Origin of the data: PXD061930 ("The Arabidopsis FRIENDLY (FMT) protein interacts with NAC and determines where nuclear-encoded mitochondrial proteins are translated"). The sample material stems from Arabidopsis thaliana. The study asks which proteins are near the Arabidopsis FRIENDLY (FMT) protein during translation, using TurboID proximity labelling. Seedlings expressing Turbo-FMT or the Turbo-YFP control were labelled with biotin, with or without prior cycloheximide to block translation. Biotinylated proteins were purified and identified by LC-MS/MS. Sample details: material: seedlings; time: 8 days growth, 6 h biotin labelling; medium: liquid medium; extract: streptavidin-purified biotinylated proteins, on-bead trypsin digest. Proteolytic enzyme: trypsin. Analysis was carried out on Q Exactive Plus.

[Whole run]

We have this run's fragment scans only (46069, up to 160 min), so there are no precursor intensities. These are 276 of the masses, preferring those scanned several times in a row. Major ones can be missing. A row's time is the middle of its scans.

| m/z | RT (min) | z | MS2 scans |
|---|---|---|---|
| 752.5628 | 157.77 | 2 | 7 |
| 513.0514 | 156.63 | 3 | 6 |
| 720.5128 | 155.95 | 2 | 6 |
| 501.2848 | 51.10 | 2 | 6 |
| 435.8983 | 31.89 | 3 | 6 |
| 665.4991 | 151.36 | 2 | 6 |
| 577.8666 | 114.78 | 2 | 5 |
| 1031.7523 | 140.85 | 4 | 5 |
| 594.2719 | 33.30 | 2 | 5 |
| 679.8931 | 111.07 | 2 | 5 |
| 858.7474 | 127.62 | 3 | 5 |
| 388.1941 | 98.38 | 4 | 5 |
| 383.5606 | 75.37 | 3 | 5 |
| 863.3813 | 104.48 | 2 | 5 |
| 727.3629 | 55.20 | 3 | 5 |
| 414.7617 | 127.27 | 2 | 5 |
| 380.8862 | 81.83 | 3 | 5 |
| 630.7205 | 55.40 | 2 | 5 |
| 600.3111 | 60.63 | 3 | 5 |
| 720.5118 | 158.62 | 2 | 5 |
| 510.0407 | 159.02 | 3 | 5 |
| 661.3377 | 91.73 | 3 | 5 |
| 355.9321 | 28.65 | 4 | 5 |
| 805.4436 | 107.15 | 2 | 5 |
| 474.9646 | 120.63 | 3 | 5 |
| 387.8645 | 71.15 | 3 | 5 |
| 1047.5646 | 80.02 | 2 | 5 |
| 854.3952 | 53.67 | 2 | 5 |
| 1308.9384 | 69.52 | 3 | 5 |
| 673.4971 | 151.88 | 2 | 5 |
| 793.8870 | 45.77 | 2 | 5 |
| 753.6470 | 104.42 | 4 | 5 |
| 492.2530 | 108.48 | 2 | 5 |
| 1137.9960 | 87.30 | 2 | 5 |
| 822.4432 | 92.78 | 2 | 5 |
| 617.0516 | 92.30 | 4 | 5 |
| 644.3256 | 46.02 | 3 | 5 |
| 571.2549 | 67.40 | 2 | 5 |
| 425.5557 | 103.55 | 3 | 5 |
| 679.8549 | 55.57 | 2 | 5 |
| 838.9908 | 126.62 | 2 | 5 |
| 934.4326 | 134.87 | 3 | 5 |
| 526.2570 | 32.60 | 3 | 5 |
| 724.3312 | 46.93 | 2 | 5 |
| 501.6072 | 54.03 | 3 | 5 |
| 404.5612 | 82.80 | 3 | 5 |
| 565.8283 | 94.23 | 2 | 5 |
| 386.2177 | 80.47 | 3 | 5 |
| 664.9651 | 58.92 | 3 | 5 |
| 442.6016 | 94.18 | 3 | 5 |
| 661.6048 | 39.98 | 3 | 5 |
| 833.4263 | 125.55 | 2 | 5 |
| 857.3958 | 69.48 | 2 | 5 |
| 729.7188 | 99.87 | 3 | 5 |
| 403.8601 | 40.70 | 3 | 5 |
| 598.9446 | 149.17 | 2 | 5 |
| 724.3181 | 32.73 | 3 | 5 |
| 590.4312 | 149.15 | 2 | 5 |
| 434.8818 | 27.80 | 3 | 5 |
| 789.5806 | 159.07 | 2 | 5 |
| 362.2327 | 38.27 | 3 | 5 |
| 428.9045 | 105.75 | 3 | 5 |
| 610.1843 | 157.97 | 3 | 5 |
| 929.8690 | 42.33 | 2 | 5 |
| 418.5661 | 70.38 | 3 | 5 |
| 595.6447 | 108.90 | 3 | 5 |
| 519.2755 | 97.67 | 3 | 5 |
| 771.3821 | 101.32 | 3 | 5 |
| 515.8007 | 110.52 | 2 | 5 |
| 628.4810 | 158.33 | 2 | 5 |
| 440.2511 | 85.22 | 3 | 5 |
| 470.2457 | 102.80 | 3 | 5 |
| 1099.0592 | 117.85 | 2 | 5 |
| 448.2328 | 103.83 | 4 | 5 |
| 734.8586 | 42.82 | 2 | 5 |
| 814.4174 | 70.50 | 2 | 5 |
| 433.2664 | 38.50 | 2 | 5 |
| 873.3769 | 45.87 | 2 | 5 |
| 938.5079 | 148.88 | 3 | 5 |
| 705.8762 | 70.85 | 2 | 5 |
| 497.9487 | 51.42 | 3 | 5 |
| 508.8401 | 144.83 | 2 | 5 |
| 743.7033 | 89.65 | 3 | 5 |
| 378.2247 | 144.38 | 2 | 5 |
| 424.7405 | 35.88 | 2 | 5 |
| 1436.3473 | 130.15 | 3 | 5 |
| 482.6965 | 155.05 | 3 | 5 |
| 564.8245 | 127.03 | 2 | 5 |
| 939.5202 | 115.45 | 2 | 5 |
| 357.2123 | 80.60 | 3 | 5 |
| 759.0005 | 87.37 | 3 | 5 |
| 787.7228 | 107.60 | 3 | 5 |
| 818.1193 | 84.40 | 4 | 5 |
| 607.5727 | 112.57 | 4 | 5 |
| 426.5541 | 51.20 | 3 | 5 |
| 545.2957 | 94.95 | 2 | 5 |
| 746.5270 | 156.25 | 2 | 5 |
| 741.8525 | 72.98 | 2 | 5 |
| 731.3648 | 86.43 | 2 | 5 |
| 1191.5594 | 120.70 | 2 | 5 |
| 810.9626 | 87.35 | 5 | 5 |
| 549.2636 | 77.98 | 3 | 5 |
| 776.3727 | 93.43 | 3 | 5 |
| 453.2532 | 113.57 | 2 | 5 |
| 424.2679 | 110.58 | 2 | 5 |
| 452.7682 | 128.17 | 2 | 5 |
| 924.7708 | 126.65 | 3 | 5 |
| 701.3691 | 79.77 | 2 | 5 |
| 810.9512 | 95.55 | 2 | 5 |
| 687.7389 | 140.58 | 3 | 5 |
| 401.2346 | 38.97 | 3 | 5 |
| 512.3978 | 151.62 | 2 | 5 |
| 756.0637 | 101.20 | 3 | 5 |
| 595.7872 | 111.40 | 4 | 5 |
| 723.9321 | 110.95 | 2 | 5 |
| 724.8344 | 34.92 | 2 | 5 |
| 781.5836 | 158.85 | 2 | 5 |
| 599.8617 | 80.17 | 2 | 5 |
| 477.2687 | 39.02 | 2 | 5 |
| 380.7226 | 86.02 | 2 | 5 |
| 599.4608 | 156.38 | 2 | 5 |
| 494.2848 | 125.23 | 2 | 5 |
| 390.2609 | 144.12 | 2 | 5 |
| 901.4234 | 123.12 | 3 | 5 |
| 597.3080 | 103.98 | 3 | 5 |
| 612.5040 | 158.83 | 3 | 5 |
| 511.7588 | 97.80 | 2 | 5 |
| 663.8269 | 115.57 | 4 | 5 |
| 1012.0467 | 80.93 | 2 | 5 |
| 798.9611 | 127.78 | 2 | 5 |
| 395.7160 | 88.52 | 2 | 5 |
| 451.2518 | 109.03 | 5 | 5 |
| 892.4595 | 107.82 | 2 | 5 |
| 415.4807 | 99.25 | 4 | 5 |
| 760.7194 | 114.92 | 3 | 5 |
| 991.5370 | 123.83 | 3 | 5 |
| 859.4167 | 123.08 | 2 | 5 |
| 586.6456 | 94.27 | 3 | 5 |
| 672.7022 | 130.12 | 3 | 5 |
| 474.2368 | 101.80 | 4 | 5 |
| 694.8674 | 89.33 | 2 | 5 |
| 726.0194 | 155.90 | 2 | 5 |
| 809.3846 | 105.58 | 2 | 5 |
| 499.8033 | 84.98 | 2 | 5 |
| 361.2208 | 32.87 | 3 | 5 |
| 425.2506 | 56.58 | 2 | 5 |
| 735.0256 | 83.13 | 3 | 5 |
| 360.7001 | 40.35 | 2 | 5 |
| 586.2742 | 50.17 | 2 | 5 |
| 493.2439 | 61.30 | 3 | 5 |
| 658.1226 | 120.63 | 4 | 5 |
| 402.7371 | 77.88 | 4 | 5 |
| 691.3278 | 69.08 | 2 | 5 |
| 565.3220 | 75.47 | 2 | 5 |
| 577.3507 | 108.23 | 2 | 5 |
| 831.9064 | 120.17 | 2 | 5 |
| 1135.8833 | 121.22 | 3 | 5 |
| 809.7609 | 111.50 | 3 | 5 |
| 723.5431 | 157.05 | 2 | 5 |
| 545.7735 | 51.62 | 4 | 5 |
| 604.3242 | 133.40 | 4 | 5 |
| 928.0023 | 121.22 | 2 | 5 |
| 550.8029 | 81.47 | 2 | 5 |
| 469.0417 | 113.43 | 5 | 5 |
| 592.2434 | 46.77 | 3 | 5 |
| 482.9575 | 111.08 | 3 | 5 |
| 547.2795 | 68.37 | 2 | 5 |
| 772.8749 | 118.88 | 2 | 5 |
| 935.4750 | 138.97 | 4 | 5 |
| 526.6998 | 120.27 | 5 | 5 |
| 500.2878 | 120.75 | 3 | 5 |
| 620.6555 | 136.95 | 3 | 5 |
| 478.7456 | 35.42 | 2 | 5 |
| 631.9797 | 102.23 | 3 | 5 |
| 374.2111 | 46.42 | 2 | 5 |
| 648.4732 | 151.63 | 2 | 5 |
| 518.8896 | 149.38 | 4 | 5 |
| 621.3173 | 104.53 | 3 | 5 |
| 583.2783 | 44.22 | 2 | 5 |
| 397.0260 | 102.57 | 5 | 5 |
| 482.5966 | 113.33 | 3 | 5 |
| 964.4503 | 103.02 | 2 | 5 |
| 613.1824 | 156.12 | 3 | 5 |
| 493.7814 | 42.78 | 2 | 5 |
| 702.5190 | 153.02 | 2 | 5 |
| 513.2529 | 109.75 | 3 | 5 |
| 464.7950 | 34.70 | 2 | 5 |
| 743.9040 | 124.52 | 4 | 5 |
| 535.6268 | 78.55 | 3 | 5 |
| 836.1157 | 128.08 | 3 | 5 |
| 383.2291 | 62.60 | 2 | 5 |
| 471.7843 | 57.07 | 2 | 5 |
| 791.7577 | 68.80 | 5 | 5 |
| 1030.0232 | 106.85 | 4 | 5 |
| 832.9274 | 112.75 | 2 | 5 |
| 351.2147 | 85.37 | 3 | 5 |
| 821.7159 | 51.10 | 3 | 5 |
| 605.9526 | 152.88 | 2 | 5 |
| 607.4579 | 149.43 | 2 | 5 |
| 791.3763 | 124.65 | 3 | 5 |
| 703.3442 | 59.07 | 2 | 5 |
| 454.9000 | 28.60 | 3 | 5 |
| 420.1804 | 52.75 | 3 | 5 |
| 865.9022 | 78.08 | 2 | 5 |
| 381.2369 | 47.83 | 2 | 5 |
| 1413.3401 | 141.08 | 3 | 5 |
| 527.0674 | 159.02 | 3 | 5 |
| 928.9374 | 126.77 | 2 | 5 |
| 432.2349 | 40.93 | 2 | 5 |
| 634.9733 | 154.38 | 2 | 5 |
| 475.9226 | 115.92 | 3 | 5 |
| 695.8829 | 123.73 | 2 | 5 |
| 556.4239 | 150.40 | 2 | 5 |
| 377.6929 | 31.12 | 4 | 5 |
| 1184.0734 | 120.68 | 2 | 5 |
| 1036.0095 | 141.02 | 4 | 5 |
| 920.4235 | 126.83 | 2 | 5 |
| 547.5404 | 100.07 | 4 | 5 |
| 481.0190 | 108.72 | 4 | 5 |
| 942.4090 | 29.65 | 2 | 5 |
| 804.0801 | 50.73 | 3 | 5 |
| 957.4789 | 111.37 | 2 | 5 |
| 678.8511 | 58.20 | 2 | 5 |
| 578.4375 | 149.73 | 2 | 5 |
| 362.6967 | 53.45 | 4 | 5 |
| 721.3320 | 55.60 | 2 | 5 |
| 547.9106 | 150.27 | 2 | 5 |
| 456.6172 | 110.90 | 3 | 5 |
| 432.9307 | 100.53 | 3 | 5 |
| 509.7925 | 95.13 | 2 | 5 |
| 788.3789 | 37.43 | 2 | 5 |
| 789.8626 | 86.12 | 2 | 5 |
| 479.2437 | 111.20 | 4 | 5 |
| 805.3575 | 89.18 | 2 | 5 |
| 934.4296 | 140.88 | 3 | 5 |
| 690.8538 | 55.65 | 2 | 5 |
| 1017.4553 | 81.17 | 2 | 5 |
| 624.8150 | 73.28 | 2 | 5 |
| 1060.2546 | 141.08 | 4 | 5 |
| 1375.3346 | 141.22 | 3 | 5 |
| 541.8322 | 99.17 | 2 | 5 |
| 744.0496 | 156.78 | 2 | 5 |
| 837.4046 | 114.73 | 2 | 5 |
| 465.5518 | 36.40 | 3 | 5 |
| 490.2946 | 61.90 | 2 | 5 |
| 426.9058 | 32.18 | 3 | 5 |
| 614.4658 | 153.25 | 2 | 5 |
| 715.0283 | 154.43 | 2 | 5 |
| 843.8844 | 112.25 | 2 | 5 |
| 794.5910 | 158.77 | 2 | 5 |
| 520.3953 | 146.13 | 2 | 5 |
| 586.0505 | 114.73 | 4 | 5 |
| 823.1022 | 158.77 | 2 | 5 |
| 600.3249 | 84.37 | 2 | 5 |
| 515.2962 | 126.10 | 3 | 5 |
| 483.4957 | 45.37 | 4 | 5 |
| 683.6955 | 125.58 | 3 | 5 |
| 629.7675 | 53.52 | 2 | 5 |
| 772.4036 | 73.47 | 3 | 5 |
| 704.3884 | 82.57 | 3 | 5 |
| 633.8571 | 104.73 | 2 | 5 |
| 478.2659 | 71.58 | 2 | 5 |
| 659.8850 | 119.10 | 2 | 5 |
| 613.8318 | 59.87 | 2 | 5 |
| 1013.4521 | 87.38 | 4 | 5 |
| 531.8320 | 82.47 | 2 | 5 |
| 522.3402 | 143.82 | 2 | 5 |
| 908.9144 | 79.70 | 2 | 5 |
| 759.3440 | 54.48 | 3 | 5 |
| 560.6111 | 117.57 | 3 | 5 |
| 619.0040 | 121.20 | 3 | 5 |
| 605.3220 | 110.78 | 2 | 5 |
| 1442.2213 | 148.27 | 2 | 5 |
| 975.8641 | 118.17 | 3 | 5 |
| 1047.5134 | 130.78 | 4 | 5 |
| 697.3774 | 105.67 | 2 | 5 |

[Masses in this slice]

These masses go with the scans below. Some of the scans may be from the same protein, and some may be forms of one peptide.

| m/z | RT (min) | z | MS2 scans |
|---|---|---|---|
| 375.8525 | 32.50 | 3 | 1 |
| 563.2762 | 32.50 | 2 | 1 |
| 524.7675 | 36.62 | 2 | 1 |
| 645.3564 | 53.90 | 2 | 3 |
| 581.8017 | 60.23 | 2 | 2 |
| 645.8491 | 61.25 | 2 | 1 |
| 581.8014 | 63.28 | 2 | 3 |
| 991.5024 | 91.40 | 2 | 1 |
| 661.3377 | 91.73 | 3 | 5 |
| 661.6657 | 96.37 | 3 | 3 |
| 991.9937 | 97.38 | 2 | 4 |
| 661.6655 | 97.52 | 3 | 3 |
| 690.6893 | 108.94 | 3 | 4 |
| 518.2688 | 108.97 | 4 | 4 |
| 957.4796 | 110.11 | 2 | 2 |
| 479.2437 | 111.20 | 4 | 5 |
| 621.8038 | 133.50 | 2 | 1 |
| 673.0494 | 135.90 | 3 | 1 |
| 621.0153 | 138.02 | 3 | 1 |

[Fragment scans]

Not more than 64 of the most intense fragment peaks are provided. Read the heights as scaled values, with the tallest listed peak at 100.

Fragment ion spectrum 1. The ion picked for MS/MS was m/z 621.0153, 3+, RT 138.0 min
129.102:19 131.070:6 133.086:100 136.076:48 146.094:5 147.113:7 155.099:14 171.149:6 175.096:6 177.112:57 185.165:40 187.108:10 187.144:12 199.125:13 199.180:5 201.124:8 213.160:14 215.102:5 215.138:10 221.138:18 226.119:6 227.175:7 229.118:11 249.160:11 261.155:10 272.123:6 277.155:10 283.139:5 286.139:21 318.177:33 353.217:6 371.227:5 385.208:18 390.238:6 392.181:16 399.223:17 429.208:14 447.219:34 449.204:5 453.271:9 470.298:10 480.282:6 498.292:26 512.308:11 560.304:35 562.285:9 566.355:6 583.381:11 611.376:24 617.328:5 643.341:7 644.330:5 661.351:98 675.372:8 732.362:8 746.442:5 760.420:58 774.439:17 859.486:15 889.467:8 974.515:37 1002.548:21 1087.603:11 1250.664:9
Annotated peaks:
147.113 y1 +K
261.155 y2 +N
318.177 y3 +G
447.219 y4 +E
560.304 y5 +L
661.351 y6 +T
760.420 y7 +V
859.486 y8 +V
974.515 y9 +D
1087.603 y10 +L
1250.664 y11 +Y
213.160 b2 +LV
385.208 b4 +GD
498.292 b5 +L
611.376 b6 +I
774.439 b7 +Y
1002.548 b9 +LD
129.102 y1-H2O
429.208 y4-H2O
643.341 y6-H2O
644.330 y6-NH3
480.282 b5-H2O
185.165 a2
470.298 a5
583.381 a6
746.442 a7
187.108 DV-CO internal
187.144 TL-CO internal
199.180 LI-CO internal
201.124 VT internal
215.102 DV internal
215.138 TL internal
227.175 LI internal
229.118 DL internal
249.160 IY-CO internal
272.123 VGD internal
277.155 IY internal
286.139 GDL internal
390.238 LIY internal
392.181 YLD internal
399.223 GDLI internal
136.076 imm(Y)
Possible sequences: {"LVGDLIYLDVVTLEGNK": 0.99}
From: Clustered mitochondria protein (FMT, F4J5S1)

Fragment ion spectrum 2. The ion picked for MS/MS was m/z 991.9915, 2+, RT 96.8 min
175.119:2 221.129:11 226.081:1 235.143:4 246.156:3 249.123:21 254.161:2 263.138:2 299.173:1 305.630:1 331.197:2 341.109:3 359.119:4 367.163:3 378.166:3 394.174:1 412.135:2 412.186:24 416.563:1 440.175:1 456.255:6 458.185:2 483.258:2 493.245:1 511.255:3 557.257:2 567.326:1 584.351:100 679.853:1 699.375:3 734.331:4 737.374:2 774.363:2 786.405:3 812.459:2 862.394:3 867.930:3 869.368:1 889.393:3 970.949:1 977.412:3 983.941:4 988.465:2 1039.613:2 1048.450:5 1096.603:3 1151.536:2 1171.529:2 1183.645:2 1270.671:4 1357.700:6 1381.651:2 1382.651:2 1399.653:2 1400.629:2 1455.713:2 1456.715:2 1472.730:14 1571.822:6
Annotated peaks:
331.197 y3 +PSK
584.351 y5 +PR
699.375 y6 +D
812.459 y7 +L
1096.603 y10 +GNI
1183.645 y11 +S
1270.671 y12 +S
1357.700 y13 +S
1472.730 y14 +N(+0.98)
1571.822 y15 +V
786.405 y15²⁺
867.930 y16²⁺ +Y
249.123 b2 +TF
412.186 b3 +Y
511.255 b4 +V
1171.529 b11
1399.653 b13 +LD
567.326 y5-NH3
1455.713 y14-NH3
394.174 b3-H2O
493.245 b4-H2O
869.368 b8-H2O
221.129 a2
483.258 a4
235.143 YV-CO internal
254.161 PR internal
263.138 YV internal
378.166 YVN(+0.98) internal
1456.715 y14-NH3 iso1
Possible sequences: {"TFYVN(+0.98)SSSGNILDPRPSK": 0.98}
From: Clustered mitochondria protein (FMT, F4J5S1)

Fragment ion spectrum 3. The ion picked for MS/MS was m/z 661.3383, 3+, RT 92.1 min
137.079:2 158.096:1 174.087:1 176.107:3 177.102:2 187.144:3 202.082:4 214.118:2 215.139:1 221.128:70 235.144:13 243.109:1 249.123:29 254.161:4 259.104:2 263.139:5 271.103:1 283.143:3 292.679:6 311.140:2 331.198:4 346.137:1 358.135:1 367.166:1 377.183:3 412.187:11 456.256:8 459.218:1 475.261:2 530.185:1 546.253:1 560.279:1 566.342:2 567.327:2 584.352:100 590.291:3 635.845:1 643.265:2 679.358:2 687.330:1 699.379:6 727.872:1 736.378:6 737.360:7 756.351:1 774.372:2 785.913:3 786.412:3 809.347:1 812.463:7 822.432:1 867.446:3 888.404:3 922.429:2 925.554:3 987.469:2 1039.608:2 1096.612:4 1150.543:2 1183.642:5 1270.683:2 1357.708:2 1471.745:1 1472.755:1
Relative to scan 2, the neutral mass is about 0.98 Da lighter. Recurring here: scan 2's y3, y5, y6, y7, y10, y11, y12 and y13. Shifted by that mass, divided by the ion's charge: scan 2's y14 to 1471.745, y15²⁺ to 785.913, y16²⁺ to 867.446.
Annotated peaks:
331.198 y3 +PSK
584.352 y5 +PR
292.679 y5²⁺
699.379 y6 +D
812.463 y7 +L
925.554 y8 +I
1096.612 y10 +GN
1183.642 y11 +S
1270.683 y12 +S
635.845 y12²⁺
1357.708 y13 +S
679.358 y13²⁺
1471.745 y14 +N
736.378 y14²⁺
785.913 y15²⁺ +V
867.446 y16²⁺ +Y
249.123 b2 +TF
412.187 b3 +Y
566.342 y5-H2O
567.327 y5-NH3
727.872 y14-NH3²⁺
221.128 a2
174.087 NS-CO internal
202.082 NS internal
214.118 VN internal
235.144 YV-CO internal
254.161 PR internal
259.104 SGN internal
263.139 YV internal
283.143 FY-CO internal
311.140 FY internal
346.137 SSGN internal
377.183 YVN internal
786.412 y15²⁺ iso1
1472.755 y14 iso1
Possible sequences: {"TFYVNSSSGNILDPRPSK": 0.99}
From: Clustered mitochondria protein (FMT, F4J5S1)

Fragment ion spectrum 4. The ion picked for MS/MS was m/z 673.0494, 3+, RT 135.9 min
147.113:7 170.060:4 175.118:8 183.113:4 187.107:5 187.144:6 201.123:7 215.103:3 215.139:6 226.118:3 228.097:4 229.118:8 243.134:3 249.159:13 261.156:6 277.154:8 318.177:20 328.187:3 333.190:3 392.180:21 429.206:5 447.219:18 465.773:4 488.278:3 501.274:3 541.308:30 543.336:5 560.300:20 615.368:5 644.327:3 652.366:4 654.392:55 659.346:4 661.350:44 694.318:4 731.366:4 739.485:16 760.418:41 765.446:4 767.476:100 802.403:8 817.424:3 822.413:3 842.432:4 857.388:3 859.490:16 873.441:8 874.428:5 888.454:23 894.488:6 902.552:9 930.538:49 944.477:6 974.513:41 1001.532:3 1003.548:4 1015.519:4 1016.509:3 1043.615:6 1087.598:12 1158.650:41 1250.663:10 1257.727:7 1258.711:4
Relative to scan 1, this peptide measures about 156.10 Da heavier. Shared peaks include that scan's y4, y5, y6, y7, y8, y9, y10 and y11. Moved by the same mass: scan 1's b4 to 541.308 (b5 here), b5 to 654.392 (b6 here), b6 to 767.476 (b7 here), b7 to 930.538 (b8 here), b9 to 1158.650 (b10 here).
Annotated peaks:
147.113 y1 +K
261.156 y2 +N
318.177 y3 +G
447.219 y4 +E
560.300 y5 +L
661.350 y6 +T
760.418 y7 +V
859.490 y8 +V
974.513 y9 +D
1087.598 y10 +L
1250.663 y11 +Y
541.308 b5
654.392 b6 +L
767.476 b7 +I
930.538 b8 +Y
465.773 b8²⁺
1043.615 b9 +L
1158.650 b10 +D
1257.727 b11 +V
429.206 y4-H2O
644.327 y6-NH3
739.485 a7
183.113 VT-H2O internal
187.107 DV-CO internal
187.144 TL-CO internal
201.123 VT internal
215.103 DV internal
215.139 TL internal
229.118 DL internal
243.134 LE internal
249.159 IY-CO internal
277.154 IY internal
328.187 LDV internal
392.180 YLD internal
Possible sequences: {"RLVGDLIYLDVVTLEGNK": 0.99}
From: Clustered mitochondria protein (FMT, F4J5S1)
Probable second peptide in the scan: RFPTLASDIAAAANEALER [z=3] - y1 175.118, y6 731.366, y7 802.403, y8 873.441, b8 888.454, y9 944.477, y10 1015.519

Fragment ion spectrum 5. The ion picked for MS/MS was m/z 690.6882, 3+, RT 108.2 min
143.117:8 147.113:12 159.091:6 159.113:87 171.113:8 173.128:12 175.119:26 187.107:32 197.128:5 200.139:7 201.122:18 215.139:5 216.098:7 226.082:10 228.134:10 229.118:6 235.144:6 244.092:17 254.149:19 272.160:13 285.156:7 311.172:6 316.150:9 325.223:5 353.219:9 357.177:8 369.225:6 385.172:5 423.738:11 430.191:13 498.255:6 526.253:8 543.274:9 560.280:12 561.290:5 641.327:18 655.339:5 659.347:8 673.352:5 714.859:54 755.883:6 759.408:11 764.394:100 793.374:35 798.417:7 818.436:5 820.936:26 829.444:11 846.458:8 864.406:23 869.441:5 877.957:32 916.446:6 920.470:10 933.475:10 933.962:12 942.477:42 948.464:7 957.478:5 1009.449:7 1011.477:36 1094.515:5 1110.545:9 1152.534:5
Annotated peaks:
175.119 y1 +R
423.738 y7²⁺
641.327 y11²⁺
714.859 y12²⁺ +F
764.394 y13²⁺ +V
820.936 y14²⁺ +I
877.957 y15²⁺ +N
942.477 y16²⁺ +E
187.107 b2 +SV
316.150 b3 +E
430.191 b4 +N
543.274 b5 +I
1110.545 b10
948.464 b17²⁺
829.444 y7-NH3
755.883 y13-NH3²⁺
869.441 y15-NH3²⁺
933.475 y16-H2O²⁺
933.962 y16-NH3²⁺
526.253 b5-NH3
159.113 a2
200.139 NI-CO internal
201.122 VE-CO internal
216.098 EN-CO internal
226.082 EN-H2O internal
228.134 NI internal
229.118 VE internal
244.092 EN internal
357.177 ENI internal
Possible sequences: {"SVENIVFSSFNPPPSHRR": 0.99}
From: Clustered mitochondria protein (FMT, F4J5S1)

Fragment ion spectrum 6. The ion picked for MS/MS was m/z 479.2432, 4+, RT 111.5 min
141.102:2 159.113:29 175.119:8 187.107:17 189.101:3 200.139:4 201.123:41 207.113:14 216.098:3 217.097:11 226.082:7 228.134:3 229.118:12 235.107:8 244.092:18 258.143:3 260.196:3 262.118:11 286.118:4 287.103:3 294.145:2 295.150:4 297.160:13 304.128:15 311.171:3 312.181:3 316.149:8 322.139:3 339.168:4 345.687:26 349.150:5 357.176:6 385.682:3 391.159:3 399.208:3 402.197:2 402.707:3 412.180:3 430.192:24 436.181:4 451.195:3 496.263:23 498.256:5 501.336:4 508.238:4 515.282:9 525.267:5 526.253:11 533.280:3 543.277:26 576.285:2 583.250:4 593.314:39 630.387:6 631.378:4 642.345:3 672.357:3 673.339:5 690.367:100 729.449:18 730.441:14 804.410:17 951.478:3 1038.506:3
Relative to scan 5, the neutral mass is about 156.10 Da lighter. Shared peaks include scan 5's b2, b3, b4, b5 and y1. Shifted by that mass, divided by the ion's charge: that scan's y7²⁺ to 345.687 (y6²⁺ here).
Annotated peaks:
175.119 y1 +R
312.181 y2 +H
399.208 y3 +S
496.263 y4 +P
593.314 y5 +P
297.160 y5²⁺
690.367 y6 +P
345.687 y6²⁺
804.410 y7 +N
402.707 y7²⁺
951.478 y8 +F
1038.506 y9 +S
187.107 b2 +SV
316.149 b3 +E
430.192 b4 +N
543.277 b5 +I
642.345 b6 +V
295.150 y2-NH3
576.285 y5-NH3
672.357 y6-H2O
673.339 y6-NH3
412.180 b4-H2O
525.267 b5-H2O
526.253 b5-NH3
159.113 a2
402.197 a4
515.282 a5
200.139 NI-CO internal
201.123 VE-CO internal
207.113 FS-CO internal
216.098 EN-CO internal
217.097 FS-H2O internal
226.082 EN-H2O internal
228.134 NI internal
229.118 VE internal
235.107 FS internal
244.092 EN internal
262.118 FN internal
304.128 FSS-H2O internal
322.139 FSS internal
339.168 ENI-H2O internal
349.150 SFN internal
357.176 ENI internal
436.181 SSFN internal
Possible sequences: {"SVENIVFSSFNPPPSHR": 0.99}
From: Clustered mitochondria protein (FMT, F4J5S1)

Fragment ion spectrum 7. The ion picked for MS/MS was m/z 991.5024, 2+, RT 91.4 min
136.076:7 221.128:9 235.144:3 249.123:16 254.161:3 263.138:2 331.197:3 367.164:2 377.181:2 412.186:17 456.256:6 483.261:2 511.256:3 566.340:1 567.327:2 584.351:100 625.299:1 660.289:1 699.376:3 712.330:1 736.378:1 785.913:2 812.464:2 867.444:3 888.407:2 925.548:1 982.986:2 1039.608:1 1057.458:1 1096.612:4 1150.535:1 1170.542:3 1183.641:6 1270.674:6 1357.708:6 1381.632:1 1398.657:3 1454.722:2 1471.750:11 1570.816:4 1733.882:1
Same neutral mass as scan 3, in a different charge state. Shared peaks include that scan's y10, y11, y12, y13, y14, y14²⁺, y15²⁺ and y16²⁺.
Annotated peaks:
331.197 y3 +PSK
584.351 y5 +PR
699.376 y6 +D
812.464 y7 +L
925.548 y8 +I
1096.612 y10 +GN
1183.641 y11 +S
1270.674 y12 +S
1357.708 y13 +S
1471.750 y14 +N
736.378 y14²⁺
1570.816 y15 +V
785.913 y15²⁺
1733.882 y16 +Y
867.444 y16²⁺
249.123 b2 +TF
412.186 b3 +Y
511.256 b4 +V
625.299 b5 +N
712.330 b6 +S
1057.458 b10
1170.542 b11 +I
1398.657 b13 +LD
566.340 y5-H2O
567.327 y5-NH3
1454.722 y14-NH3
1381.632 b13-NH3
221.128 a2
483.261 a4
982.986 prec-NH3²⁺
235.144 YV-CO internal
254.161 PR internal
263.138 YV internal
377.181 YVN internal
136.076 imm(Y)
Possible sequences: {"TFYVNSSSGNILDPRPSK": 0.99}
From: Clustered mitochondria protein (FMT, F4J5S1)

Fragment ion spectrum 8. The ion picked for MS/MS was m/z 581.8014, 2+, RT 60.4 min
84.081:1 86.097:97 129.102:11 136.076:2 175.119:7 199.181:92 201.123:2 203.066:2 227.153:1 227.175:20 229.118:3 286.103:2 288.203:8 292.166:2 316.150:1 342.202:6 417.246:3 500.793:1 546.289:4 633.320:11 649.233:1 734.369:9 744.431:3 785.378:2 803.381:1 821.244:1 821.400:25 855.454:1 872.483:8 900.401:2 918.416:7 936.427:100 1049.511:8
Annotated peaks:
175.119 y1 +R
288.203 y2 +I
417.246 y3 +E
546.289 y4 +E
633.320 y5 +S
734.369 y6 +T
821.400 y7 +S
936.427 y8 +N(+0.98)
1049.511 y9 +I
227.175 b2 +LI
342.202 b3 +N(+0.98)
918.416 y8-H2O
199.181 a2
201.123 IN(+0.98)-CO internal
203.066 N(+0.98)S internal
229.118 IN(+0.98) internal
316.150 IN(+0.98)S internal
86.097 imm(L/I)
Possible sequences: {"LIN(+0.98)STSEEIR": 0.99}
From: Clustered mitochondria protein (FMT, F4J5S1)

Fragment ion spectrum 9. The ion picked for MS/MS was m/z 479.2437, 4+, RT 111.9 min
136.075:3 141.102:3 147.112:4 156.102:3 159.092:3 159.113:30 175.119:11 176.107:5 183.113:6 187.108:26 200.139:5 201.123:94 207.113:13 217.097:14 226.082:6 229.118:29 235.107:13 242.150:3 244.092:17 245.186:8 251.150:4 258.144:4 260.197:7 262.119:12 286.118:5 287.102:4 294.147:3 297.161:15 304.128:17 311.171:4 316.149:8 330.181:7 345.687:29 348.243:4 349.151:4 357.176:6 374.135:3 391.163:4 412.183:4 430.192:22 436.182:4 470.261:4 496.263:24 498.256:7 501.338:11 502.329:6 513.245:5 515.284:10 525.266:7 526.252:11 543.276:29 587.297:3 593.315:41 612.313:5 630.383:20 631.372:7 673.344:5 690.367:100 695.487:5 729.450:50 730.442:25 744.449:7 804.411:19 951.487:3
The same precursor as scan 6 and at about the same time. Recurring here: that scan's y1, y4, y5, y5²⁺, y6, y6²⁺, y7 and y8.
Annotated peaks:
175.119 y1 +R
496.263 y4 +PSH
593.315 y5 +P
297.161 y5²⁺
690.367 y6 +P
345.687 y6²⁺
804.411 y7 +N
951.487 y8 +F
187.108 b2 +SV
316.149 b3 +E
430.192 b4 +N
543.276 b5 +I
673.344 y6-NH3
412.183 b4-H2O
525.266 b5-H2O
526.252 b5-NH3
159.113 a2
515.284 a5
201.123 VE-CO internal
207.113 FS-CO internal
217.097 FS-H2O internal
226.082 EN-H2O internal
229.118 VE internal
235.107 FS internal
244.092 EN internal
262.119 FN internal
349.151 SFN internal
357.176 ENI internal
436.182 SSFN internal
Possible sequences: {"SVENIVFSSFNPPPSHR": 0.99}
From: Clustered mitochondria protein (FMT, F4J5S1)

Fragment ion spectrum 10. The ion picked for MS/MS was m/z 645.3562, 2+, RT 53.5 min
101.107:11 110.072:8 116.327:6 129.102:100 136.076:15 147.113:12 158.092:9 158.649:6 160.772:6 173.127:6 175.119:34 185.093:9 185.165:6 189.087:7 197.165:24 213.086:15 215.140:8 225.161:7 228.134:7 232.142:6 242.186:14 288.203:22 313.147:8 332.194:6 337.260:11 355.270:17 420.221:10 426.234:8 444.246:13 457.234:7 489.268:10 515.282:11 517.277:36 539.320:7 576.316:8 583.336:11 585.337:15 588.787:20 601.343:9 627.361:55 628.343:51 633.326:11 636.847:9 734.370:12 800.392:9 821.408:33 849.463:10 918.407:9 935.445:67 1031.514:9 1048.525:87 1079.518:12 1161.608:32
Relative to scan 8, the neutral mass is about 127.11 Da heavier. Shared peaks include that scan's y1, y2, y5, y6 and y7.
Annotated peaks:
175.119 y1 +R
288.203 y2 +I
633.326 y5 +SEE
734.370 y6 +T
821.408 y7 +S
935.445 y8 +N
1048.525 y9 +I
1161.608 y10 +L
242.186 b2 +KL
355.270 b3 +I
158.092 y1-NH3
225.161 b2-NH3
337.260 b3-H2O
539.320 b5-NH3
101.107 a1
636.847 prec-NH3²⁺
189.087 ST internal
228.134 IN internal
Possible sequences: {"KLINSTSEEIR": 0.99}
From: Clustered mitochondria protein (FMT, F4J5S1)

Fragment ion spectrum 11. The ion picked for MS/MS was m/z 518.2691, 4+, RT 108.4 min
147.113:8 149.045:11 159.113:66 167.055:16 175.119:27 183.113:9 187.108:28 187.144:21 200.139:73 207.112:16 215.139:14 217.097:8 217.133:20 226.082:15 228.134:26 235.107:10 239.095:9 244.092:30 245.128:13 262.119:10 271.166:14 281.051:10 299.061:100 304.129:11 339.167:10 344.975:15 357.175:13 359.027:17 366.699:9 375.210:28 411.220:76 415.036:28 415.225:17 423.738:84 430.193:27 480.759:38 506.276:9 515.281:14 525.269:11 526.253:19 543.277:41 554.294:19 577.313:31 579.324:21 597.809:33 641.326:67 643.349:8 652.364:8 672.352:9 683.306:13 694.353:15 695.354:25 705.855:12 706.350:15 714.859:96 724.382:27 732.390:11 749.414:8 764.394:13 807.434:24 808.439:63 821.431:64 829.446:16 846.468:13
The same neutral mass as scan 5, in a different charge state and at about the same time. The peaks in common include scan 5's b2, b4, b5, y1, y7²⁺, y11²⁺, y12²⁺ and y13²⁺.
Annotated peaks:
175.119 y1 +R
652.364 y5
749.414 y6 +P
375.210 y6²⁺
846.468 y7 +P
423.738 y7²⁺
480.759 y8²⁺ +N
554.294 y9²⁺ +F
597.809 y10²⁺ +S
641.326 y11²⁺ +S
714.859 y12²⁺ +F
764.394 y13²⁺ +V
187.108 b2 +SV
430.193 b4 +EN
543.277 b5 +I
732.390 y6-NH3
366.699 y6-NH3²⁺
829.446 y7-NH3
415.225 y7-NH3²⁺
705.855 y12-H2O²⁺
706.350 y12-NH3²⁺
525.269 b5-H2O
526.253 b5-NH3
159.113 a2
515.281 a5
200.139 NI-CO internal
207.112 FS-CO internal
217.097 FS-H2O internal
226.082 EN-H2O internal
228.134 NI internal
235.107 FS internal
244.092 EN internal
262.119 FN internal
339.167 ENI-H2O internal
357.175 ENI internal
672.352 PPPSHR internal
Possible sequences: {"SVENIVFSSFNPPPSHRR": 0.99}
From: Clustered mitochondria protein (FMT, F4J5S1)

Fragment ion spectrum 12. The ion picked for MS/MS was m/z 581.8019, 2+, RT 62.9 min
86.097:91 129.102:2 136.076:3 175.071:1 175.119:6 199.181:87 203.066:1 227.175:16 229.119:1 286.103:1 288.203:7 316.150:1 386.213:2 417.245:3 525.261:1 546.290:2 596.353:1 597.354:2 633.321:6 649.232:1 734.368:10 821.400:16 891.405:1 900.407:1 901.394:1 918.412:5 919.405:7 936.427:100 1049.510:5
The same precursor as scan 8, but 3 min later. Recurring here: scan 8's y2, y3, y4, y5, y6, y7, y8 and y9.
Annotated peaks:
175.119 y1 +R
288.203 y2 +I
417.245 y3 +E
546.290 y4 +E
633.321 y5 +S
734.368 y6 +T
821.400 y7 +S
936.427 y8 +N(+0.98)
1049.510 y9 +I
525.261 y9²⁺
227.175 b2 +LI
918.412 y8-H2O
919.405 y8-NH3
199.181 a2
175.071 N(+0.98)S-CO internal
203.066 N(+0.98)S internal
229.119 IN(+0.98) internal
316.150 IN(+0.98)S internal
86.097 imm(L/I)
Possible sequences: {"LIN(+0.98)STSEEIR": 0.99}
From: Clustered mitochondria protein (FMT, F4J5S1)

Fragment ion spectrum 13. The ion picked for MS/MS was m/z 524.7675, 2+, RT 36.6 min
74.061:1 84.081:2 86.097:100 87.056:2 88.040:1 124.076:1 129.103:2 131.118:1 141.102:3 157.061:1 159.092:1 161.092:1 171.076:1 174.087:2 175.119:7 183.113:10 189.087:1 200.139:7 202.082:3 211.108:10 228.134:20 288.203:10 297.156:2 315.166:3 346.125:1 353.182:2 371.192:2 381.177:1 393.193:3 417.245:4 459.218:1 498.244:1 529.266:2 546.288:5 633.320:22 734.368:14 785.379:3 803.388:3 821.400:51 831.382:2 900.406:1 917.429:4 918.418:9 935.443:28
Compared with scan 10, this peptide measures about 241.18 Da lighter. Shared peaks include that scan's y1, y2, y5, y6, y7 and y8.
Annotated peaks:
175.119 y1 +R
288.203 y2 +I
417.245 y3 +E
546.288 y4 +E
633.320 y5 +S
734.368 y6 +T
821.400 y7 +S
935.443 y8 +N
228.134 b2 +IN
315.166 b3 +S
529.266 y4-NH3
803.388 y7-H2O
917.429 y8-H2O
918.418 y8-NH3
459.218 y8-H2O²⁺
211.108 b2-NH3
297.156 b3-H2O
200.139 a2
161.092 ST-CO internal
171.076 ST-H2O internal
174.087 NS-CO internal
189.087 ST internal
202.082 NS internal
346.125 SEE internal
74.061 imm(T)
86.097 imm(L/I)
87.056 imm(N)
Possible sequences: {"INSTSEEIR": 0.99}
From: Clustered mitochondria protein (FMT, F4J5S1)

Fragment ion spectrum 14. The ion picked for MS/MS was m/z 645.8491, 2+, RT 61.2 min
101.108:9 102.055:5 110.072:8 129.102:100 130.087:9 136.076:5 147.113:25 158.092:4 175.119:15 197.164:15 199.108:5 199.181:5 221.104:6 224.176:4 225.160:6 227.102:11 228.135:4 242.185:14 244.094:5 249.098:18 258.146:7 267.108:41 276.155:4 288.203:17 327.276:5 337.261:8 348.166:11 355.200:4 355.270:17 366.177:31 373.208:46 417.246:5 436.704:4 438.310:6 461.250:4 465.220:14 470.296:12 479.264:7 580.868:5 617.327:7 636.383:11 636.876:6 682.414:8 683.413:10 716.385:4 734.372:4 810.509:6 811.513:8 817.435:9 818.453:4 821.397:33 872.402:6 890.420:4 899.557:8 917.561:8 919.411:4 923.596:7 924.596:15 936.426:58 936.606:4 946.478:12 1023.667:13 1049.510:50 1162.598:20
Relative to scan 10, the neutral mass is about 0.99 Da heavier. Shared peaks include that scan's b2, b3, y1, y2, y6 and y7. Shifted by that mass: scan 10's y8 to 936.426, y9 to 1049.510, y10 to 1162.598.
Annotated peaks:
175.119 y1 +R
288.203 y2 +I
417.246 y3 +E
734.372 y6 +TSE
821.397 y7 +S
936.426 y8 +N(+0.98)
1049.510 y9 +I
1162.598 y10 +L
242.185 b2 +KL
355.270 b3 +I
470.296 b4 +N(+0.98)
373.208 b7²⁺ +STS
158.092 y1-NH3
224.176 b2-H2O
225.160 b2-NH3
337.261 b3-H2O
101.108 a1
327.276 a3
102.055 imm(E)
Possible sequences: {"KLIN(+0.98)STSEEIR": 0.99}
From: Clustered mitochondria protein (FMT, F4J5S1)

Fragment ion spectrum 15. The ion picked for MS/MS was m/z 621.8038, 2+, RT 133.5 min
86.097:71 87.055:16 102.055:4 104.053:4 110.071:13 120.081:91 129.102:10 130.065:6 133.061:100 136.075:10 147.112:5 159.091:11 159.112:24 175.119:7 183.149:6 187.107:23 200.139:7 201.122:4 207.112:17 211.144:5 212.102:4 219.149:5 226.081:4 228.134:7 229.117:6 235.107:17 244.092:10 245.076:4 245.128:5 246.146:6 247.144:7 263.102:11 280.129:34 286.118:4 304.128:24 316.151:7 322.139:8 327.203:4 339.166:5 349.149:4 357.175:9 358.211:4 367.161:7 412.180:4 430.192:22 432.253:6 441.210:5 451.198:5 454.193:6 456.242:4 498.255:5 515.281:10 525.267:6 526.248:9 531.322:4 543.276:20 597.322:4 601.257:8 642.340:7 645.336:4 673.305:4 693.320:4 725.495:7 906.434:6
Relative to scan 6, this peptide measures about 671.35 Da lighter. Recurring here: scan 6's b2, b3, b4, b5 and b6. Moved by the same mass: that scan's y7 to 133.061 (y1 here), y8 to 280.129 (y2 here), y9 to 367.161 (y3 here).
Annotated peaks:
133.061 y1 +N
280.129 y2 +F
367.161 y3 +S
454.193 y4 +S
601.257 y5 +F
187.107 b2 +SV
316.151 b3 +E
430.192 b4 +N
543.276 b5 +I
642.340 b6 +V
263.102 y2-NH3
349.149 y3-H2O
412.180 b4-H2O
525.267 b5-H2O
526.248 b5-NH3
159.112 a2
515.281 a5
200.139 NI-CO internal
201.122 VE-CO internal
207.112 FS-CO internal
219.149 VF-CO internal
226.081 EN-H2O internal
228.134 NI internal
229.117 VE internal
235.107 FS internal
244.092 EN internal
247.144 VF internal
304.128 FSS-H2O internal
322.139 FSS internal
327.203 NIV internal
339.166 ENI-H2O internal
357.175 ENI internal
456.242 VENI internal
86.097 imm(L/I)
87.055 imm(N)
102.055 imm(E)
120.081 imm(F)
Possible sequences: {"SVENIVFSSFN": 0.99}
From: Clustered mitochondria protein (FMT, F4J5S1)

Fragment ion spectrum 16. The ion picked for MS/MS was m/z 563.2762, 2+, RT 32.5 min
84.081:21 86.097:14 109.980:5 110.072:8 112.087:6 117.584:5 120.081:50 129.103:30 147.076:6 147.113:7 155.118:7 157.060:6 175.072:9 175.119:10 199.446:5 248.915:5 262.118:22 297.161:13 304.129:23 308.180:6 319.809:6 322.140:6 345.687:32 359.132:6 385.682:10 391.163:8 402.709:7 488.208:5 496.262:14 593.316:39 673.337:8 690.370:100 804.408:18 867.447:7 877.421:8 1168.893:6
Against scan 6, the neutral mass is about 788.41 Da lighter. The peaks in common include scan 6's y1, y4, y5, y5²⁺, y6, y6²⁺, y7 and y7²⁺.
Annotated peaks:
175.119 y1 +R
496.262 y4 +PSH
593.316 y5 +P
297.161 y5²⁺
690.370 y6 +P
345.687 y6²⁺
804.408 y7 +N
402.709 y7²⁺
175.072 b2 +SS
322.140 b3 +F
673.337 y6-NH3
157.060 b2-H2O
304.129 b3-H2O
147.076 a2
262.118 FN internal
110.072 imm(H)
112.087 imm(R-NH3)
120.081 imm(F)
Possible sequences: {"SSFNPPPSHR": 0.99}
From: Clustered mitochondria protein (FMT, F4J5S1)

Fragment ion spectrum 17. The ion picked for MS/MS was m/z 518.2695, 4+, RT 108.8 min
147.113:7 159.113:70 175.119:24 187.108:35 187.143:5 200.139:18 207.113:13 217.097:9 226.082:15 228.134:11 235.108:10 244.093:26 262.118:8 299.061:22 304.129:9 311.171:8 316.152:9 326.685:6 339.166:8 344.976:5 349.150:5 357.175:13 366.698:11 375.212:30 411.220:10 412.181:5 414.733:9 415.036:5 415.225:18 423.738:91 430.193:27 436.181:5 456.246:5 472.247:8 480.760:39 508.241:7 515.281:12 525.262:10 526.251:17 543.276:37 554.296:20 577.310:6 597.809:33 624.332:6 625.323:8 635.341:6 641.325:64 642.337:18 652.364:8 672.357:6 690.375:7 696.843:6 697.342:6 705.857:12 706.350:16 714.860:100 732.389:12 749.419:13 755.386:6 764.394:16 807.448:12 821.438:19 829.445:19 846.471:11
Same precursor as scan 11 and at about the same time. Shared peaks include that scan's y7, y7²⁺, y8²⁺, y9²⁺, y10²⁺, y11²⁺, y12²⁺ and y13²⁺.
Annotated peaks:
175.119 y1 +R
652.364 y5
326.685 y5²⁺
749.419 y6 +P
375.212 y6²⁺
846.471 y7 +P
423.738 y7²⁺
480.760 y8²⁺ +N
554.296 y9²⁺ +F
597.809 y10²⁺ +S
641.325 y11²⁺ +S
714.860 y12²⁺ +F
764.394 y13²⁺ +V
187.108 b2 +SV
316.152 b3 +E
430.193 b4 +N
543.276 b5 +I
635.341 y5-NH3
732.389 y6-NH3
366.698 y6-NH3²⁺
829.445 y7-NH3
414.733 y7-H2O²⁺
415.225 y7-NH3²⁺
472.247 y8-NH3²⁺
705.857 y12-H2O²⁺
706.350 y12-NH3²⁺
755.386 y13-H2O²⁺
412.181 b4-H2O
525.262 b5-H2O
526.251 b5-NH3
624.332 b6-H2O
625.323 b6-NH3
159.113 a2
515.281 a5
200.139 NI-CO internal
207.113 FS-CO internal
217.097 FS-H2O internal
226.082 EN-H2O internal
228.134 NI internal
235.108 FS internal
244.093 EN internal
262.118 FN internal
339.166 ENI-H2O internal
349.150 SFN internal
357.175 ENI internal
436.181 SSFN internal
456.246 VENI internal
672.357 PPPSHR internal
Possible sequences: {"SVENIVFSSFNPPPSHRR": 0.99}
From: Clustered mitochondria protein (FMT, F4J5S1)

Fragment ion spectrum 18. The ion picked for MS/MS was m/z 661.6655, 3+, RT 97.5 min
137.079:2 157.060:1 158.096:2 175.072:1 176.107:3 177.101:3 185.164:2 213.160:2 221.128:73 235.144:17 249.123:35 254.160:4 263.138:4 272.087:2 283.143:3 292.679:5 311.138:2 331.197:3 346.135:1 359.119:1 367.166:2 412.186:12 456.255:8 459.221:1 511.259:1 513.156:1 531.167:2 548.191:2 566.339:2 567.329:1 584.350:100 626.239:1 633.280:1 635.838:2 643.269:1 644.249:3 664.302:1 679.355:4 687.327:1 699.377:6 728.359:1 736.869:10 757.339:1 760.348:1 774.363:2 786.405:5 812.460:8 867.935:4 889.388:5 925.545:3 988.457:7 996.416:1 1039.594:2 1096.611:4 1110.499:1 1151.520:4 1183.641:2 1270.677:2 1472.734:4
Same neutral mass as scan 2, at another charge. Shared peaks include scan 2's y6, y7, y10, y11, y12, y14, y15²⁺ and y16²⁺.
Annotated peaks:
331.197 y3 +PSK
584.350 y5 +PR
292.679 y5²⁺
699.377 y6 +D
812.460 y7 +L
925.545 y8 +I
1039.594 y9 +N
1096.611 y10 +G
1183.641 y11 +S
1270.677 y12 +S
635.838 y12²⁺
679.355 y13²⁺ +S
1472.734 y14 +N(+0.98)
736.869 y14²⁺
786.405 y15²⁺ +V
867.935 y16²⁺ +Y
249.123 b2 +TF
412.186 b3 +Y
511.259 b4 +V
566.339 y5-H2O
567.329 y5-NH3
728.359 y14-NH3²⁺
221.128 a2
157.060 SS-H2O internal
175.072 SS internal
235.144 YV-CO internal
254.160 PR internal
263.138 YV internal
283.143 FY-CO internal
311.138 FY internal
346.135 SSGN internal
Possible sequences: {"TFYVN(+0.98)SSSGNILDPRPSK": 0.99}
From: Clustered mitochondria protein (FMT, F4J5S1)

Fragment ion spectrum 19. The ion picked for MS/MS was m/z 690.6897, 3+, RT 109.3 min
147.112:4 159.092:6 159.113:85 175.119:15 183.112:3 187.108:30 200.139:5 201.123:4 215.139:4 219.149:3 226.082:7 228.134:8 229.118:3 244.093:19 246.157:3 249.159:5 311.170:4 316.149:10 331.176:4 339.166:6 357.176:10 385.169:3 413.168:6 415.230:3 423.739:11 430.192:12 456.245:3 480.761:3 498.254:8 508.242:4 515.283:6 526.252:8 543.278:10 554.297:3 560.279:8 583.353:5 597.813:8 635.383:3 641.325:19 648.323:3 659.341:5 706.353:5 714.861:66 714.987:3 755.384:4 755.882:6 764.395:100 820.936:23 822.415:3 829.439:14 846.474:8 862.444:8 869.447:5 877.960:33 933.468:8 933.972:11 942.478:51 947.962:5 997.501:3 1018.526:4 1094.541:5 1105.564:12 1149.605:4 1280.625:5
Same neutral mass as scan 11, at another charge. The peaks in common include that scan's y7, y7²⁺, y8²⁺, y9²⁺, y10²⁺, y11²⁺, y12²⁺ and y13²⁺.
Annotated peaks:
175.119 y1 +R
846.474 y7
423.739 y7²⁺
480.761 y8²⁺ +N
554.297 y9²⁺ +F
597.813 y10²⁺ +S
641.325 y11²⁺ +S
714.861 y12²⁺ +F
764.395 y13²⁺ +V
820.936 y14²⁺ +I
877.960 y15²⁺ +N
942.478 y16²⁺ +E
187.108 b2 +SV
316.149 b3 +E
430.192 b4 +N
543.278 b5 +I
829.439 y7-NH3
415.230 y7-NH3²⁺
706.353 y12-NH3²⁺
755.384 y13-H2O²⁺
755.882 y13-NH3²⁺
869.447 y15-NH3²⁺
933.468 y16-H2O²⁺
933.972 y16-NH3²⁺
413.168 b4-NH3
526.252 b5-NH3
159.113 a2
515.283 a5
200.139 NI-CO internal
201.123 VE-CO internal
226.082 EN-H2O internal
228.134 NI internal
229.118 VE internal
244.093 EN internal
339.166 ENI-H2O internal
357.176 ENI internal
456.245 VENI internal
Possible sequences: {"SVENIVFSSFNPPPSHRR": 0.99}
From: Clustered mitochondria protein (FMT, F4J5S1)

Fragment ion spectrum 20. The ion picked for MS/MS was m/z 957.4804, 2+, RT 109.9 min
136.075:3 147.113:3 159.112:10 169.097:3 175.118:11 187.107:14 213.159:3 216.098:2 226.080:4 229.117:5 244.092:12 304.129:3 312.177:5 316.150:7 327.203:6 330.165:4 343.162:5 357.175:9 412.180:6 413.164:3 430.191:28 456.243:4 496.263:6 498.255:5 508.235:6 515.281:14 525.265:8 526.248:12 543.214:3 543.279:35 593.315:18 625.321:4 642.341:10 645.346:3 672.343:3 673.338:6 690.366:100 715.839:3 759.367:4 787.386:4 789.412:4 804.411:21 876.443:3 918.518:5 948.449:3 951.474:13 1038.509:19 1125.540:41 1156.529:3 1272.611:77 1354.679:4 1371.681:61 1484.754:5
Same neutral mass as scan 9, at another charge, but 2 min earlier. The peaks in common include scan 9's b4, b5, y1, y4, y5, y6, y7 and y8.
Annotated peaks:
175.118 y1 +R
312.177 y2 +H
496.263 y4 +PS
593.315 y5 +P
690.366 y6 +P
804.411 y7 +N
951.474 y8 +F
1038.509 y9 +S
1125.540 y10 +S
1272.611 y11 +F
1371.681 y12 +V
1484.754 y13 +I
187.107 b2 +SV
316.150 b3 +E
430.191 b4 +N
543.279 b5 +I
642.341 b6 +V
789.412 b7 +F
876.443 b8 +S
673.338 y6-NH3
787.386 y7-NH3
169.097 b2-H2O
412.180 b4-H2O
413.164 b4-NH3
525.265 b5-H2O
526.248 b5-NH3
625.321 b6-NH3
159.112 a2
515.281 a5
213.159 IV internal
216.098 EN-CO internal
226.080 EN-H2O internal
229.117 VE internal
244.092 EN internal
327.203 NIV internal
343.162 VEN internal
357.175 ENI internal
456.243 VENI internal
Possible sequences: {"SVENIVFSSFNPPPSHR": 0.99}
From: Clustered mitochondria protein (FMT, F4J5S1)

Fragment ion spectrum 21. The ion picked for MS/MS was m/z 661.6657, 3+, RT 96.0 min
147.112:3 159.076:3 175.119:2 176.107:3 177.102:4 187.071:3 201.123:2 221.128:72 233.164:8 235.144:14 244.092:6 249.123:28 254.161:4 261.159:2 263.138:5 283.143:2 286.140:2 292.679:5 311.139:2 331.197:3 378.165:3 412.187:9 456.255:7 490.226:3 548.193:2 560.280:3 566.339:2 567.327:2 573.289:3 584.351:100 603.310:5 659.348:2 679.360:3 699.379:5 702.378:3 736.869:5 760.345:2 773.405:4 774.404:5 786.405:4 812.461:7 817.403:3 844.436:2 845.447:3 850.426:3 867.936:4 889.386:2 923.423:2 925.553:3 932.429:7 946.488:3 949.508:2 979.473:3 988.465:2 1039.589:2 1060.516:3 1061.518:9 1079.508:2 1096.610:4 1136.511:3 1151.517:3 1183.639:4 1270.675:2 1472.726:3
Same precursor as scan 18. The peaks in common include that scan's y10, y11, y12, y13²⁺, y14, y14²⁺, y15²⁺ and y16²⁺.
Annotated peaks:
147.112 y1 +K
331.197 y3 +PS
584.351 y5 +PR
292.679 y5²⁺
699.379 y6 +D
812.461 y7 +L
925.553 y8 +I
1039.589 y9 +N
1096.610 y10 +G
1183.639 y11 +S
1270.675 y12 +S
679.360 y13²⁺ +S
1472.726 y14 +N(+0.98)
736.869 y14²⁺
786.405 y15²⁺ +V
867.936 y16²⁺ +Y
249.123 b2 +TF
412.187 b3 +Y
566.339 y5-H2O
567.327 y5-NH3
221.128 a2
235.144 YV-CO internal
254.161 PR internal
263.138 YV internal
283.143 FY-CO internal
311.139 FY internal
378.165 YVN(+0.98) internal
Possible sequences: {"TFYVN(+0.98)SSSGNILDPRPSK": 0.99}
From: Clustered mitochondria protein (FMT, F4J5S1)

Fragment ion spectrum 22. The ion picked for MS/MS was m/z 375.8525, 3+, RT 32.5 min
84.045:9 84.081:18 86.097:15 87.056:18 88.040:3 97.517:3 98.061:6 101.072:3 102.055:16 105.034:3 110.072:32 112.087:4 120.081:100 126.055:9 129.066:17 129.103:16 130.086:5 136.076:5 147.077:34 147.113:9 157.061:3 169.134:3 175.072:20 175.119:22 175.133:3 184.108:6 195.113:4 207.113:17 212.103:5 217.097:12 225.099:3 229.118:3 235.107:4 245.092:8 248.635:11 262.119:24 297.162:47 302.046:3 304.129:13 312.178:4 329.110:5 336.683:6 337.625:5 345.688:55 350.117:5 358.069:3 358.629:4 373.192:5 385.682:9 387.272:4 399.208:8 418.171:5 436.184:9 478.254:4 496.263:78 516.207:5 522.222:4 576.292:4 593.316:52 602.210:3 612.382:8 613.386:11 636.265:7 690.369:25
The same neutral mass as scan 16, in a different charge state and at about the same time. The peaks in common include that scan's b2, y1, y4, y5, y5²⁺, y6 and y6²⁺.
Annotated peaks:
175.119 y1 +R
312.178 y2 +H
399.208 y3 +S
496.263 y4 +P
248.635 y4²⁺
593.316 y5 +P
297.162 y5²⁺
690.369 y6 +P
345.688 y6²⁺
175.072 b2 +SS
436.184 b4 +FN
478.254 y4-H2O
576.292 y5-NH3
336.683 y6-H2O²⁺
157.061 b2-H2O
304.129 b3-H2O
418.171 b4-H2O
516.207 b5-NH3
147.077 a2
184.108 NP-CO internal
195.113 PP internal
207.113 SF-CO internal
212.103 NP internal
217.097 SF-H2O internal
225.099 SH internal
235.107 SF internal
262.119 FN internal
87.056 imm(N)
110.072 imm(H)
112.087 imm(R-NH3)
120.081 imm(F)
Possible sequences: {"SSFNPPPSHR": 0.99}
From: Clustered mitochondria protein (FMT, F4J5S1)

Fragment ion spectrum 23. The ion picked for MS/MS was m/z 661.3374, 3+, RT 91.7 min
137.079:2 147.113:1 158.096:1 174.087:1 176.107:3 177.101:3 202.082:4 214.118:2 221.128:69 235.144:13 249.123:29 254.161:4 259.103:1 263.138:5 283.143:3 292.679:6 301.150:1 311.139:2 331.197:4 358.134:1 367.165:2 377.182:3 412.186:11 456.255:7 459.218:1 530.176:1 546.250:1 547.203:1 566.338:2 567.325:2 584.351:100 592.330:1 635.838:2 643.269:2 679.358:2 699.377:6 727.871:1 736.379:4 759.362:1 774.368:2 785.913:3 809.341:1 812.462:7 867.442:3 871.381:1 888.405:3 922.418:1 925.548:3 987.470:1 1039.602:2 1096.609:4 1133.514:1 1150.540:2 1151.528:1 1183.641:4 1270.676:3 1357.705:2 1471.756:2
Same neutral mass as scan 7, at another charge and at about the same time. Shared peaks include scan 7's y10, y11, y12, y13, y14, y14²⁺, y15²⁺ and y16²⁺.
Annotated peaks:
147.113 y1 +K
331.197 y3 +PS
584.351 y5 +PR
292.679 y5²⁺
699.377 y6 +D
812.462 y7 +L
925.548 y8 +I
1096.609 y10 +GN
1183.641 y11 +S
592.330 y11²⁺
1270.676 y12 +S
635.838 y12²⁺
1357.705 y13 +S
679.358 y13²⁺
1471.756 y14 +N
736.379 y14²⁺
785.913 y15²⁺ +V
867.442 y16²⁺ +Y
249.123 b2 +TF
412.186 b3 +Y
566.338 y5-H2O
567.325 y5-NH3
727.871 y14-NH3²⁺
221.128 a2
174.087 NS-CO internal
202.082 NS internal
214.118 VN internal
235.144 YV-CO internal
254.161 PR internal
259.103 SGN internal
263.138 YV internal
283.143 FY-CO internal
301.150 VNS internal
311.139 FY internal
377.182 YVN internal
Possible sequences: {"TFYVNSSSGNILDPRPSK": 0.99}
From: Clustered mitochondria protein (FMT, F4J5S1)

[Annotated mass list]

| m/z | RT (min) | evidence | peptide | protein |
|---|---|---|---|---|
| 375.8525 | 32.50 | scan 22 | SSFNPPPSHR | FMT |
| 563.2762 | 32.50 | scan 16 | SSFNPPPSHR | FMT |
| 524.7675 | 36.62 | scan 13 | INSTSEEIR | FMT |
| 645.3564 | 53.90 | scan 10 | KLINSTSEEIR | FMT |
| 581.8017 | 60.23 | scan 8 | LIN(+0.98)STSEEIR | FMT |
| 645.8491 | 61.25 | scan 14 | KLIN(+0.98)STSEEIR | FMT |
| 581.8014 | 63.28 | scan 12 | LIN(+0.98)STSEEIR | FMT |
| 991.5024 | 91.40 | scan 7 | TFYVNSSSGNILDPRPSK | FMT |
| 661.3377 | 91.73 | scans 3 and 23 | TFYVNSSSGNILDPRPSK | FMT |
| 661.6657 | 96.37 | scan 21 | TFYVN(+0.98)SSSGNILDPRPSK | FMT |
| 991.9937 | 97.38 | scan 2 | TFYVN(+0.98)SSSGNILDPRPSK | FMT |
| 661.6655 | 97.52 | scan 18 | TFYVN(+0.98)SSSGNILDPRPSK | FMT |
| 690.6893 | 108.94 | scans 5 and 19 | SVENIVFSSFNPPPSHRR | FMT |
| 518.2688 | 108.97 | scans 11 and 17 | SVENIVFSSFNPPPSHRR | FMT |
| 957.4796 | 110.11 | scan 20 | SVENIVFSSFNPPPSHR | FMT |
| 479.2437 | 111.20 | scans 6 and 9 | SVENIVFSSFNPPPSHR | FMT |
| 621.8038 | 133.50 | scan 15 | SVENIVFSSFN | FMT |
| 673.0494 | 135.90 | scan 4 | RLVGDLIYLDVVTLEGNK | FMT |
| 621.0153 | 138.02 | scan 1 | LVGDLIYLDVVTLEGNK | FMT |

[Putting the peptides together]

- Scans 1, 2, 3, 4, 5, 6, 7, 8, 9, 10, 11, 12, 13, 14, 15, 16, 17, 18, 19, 20, 21, 22 and 23: 10 peptides of Clustered mitochondria protein (FMT, F4J5S1). These scans cover residues 258-303 and 312-329 of its 1407 residues.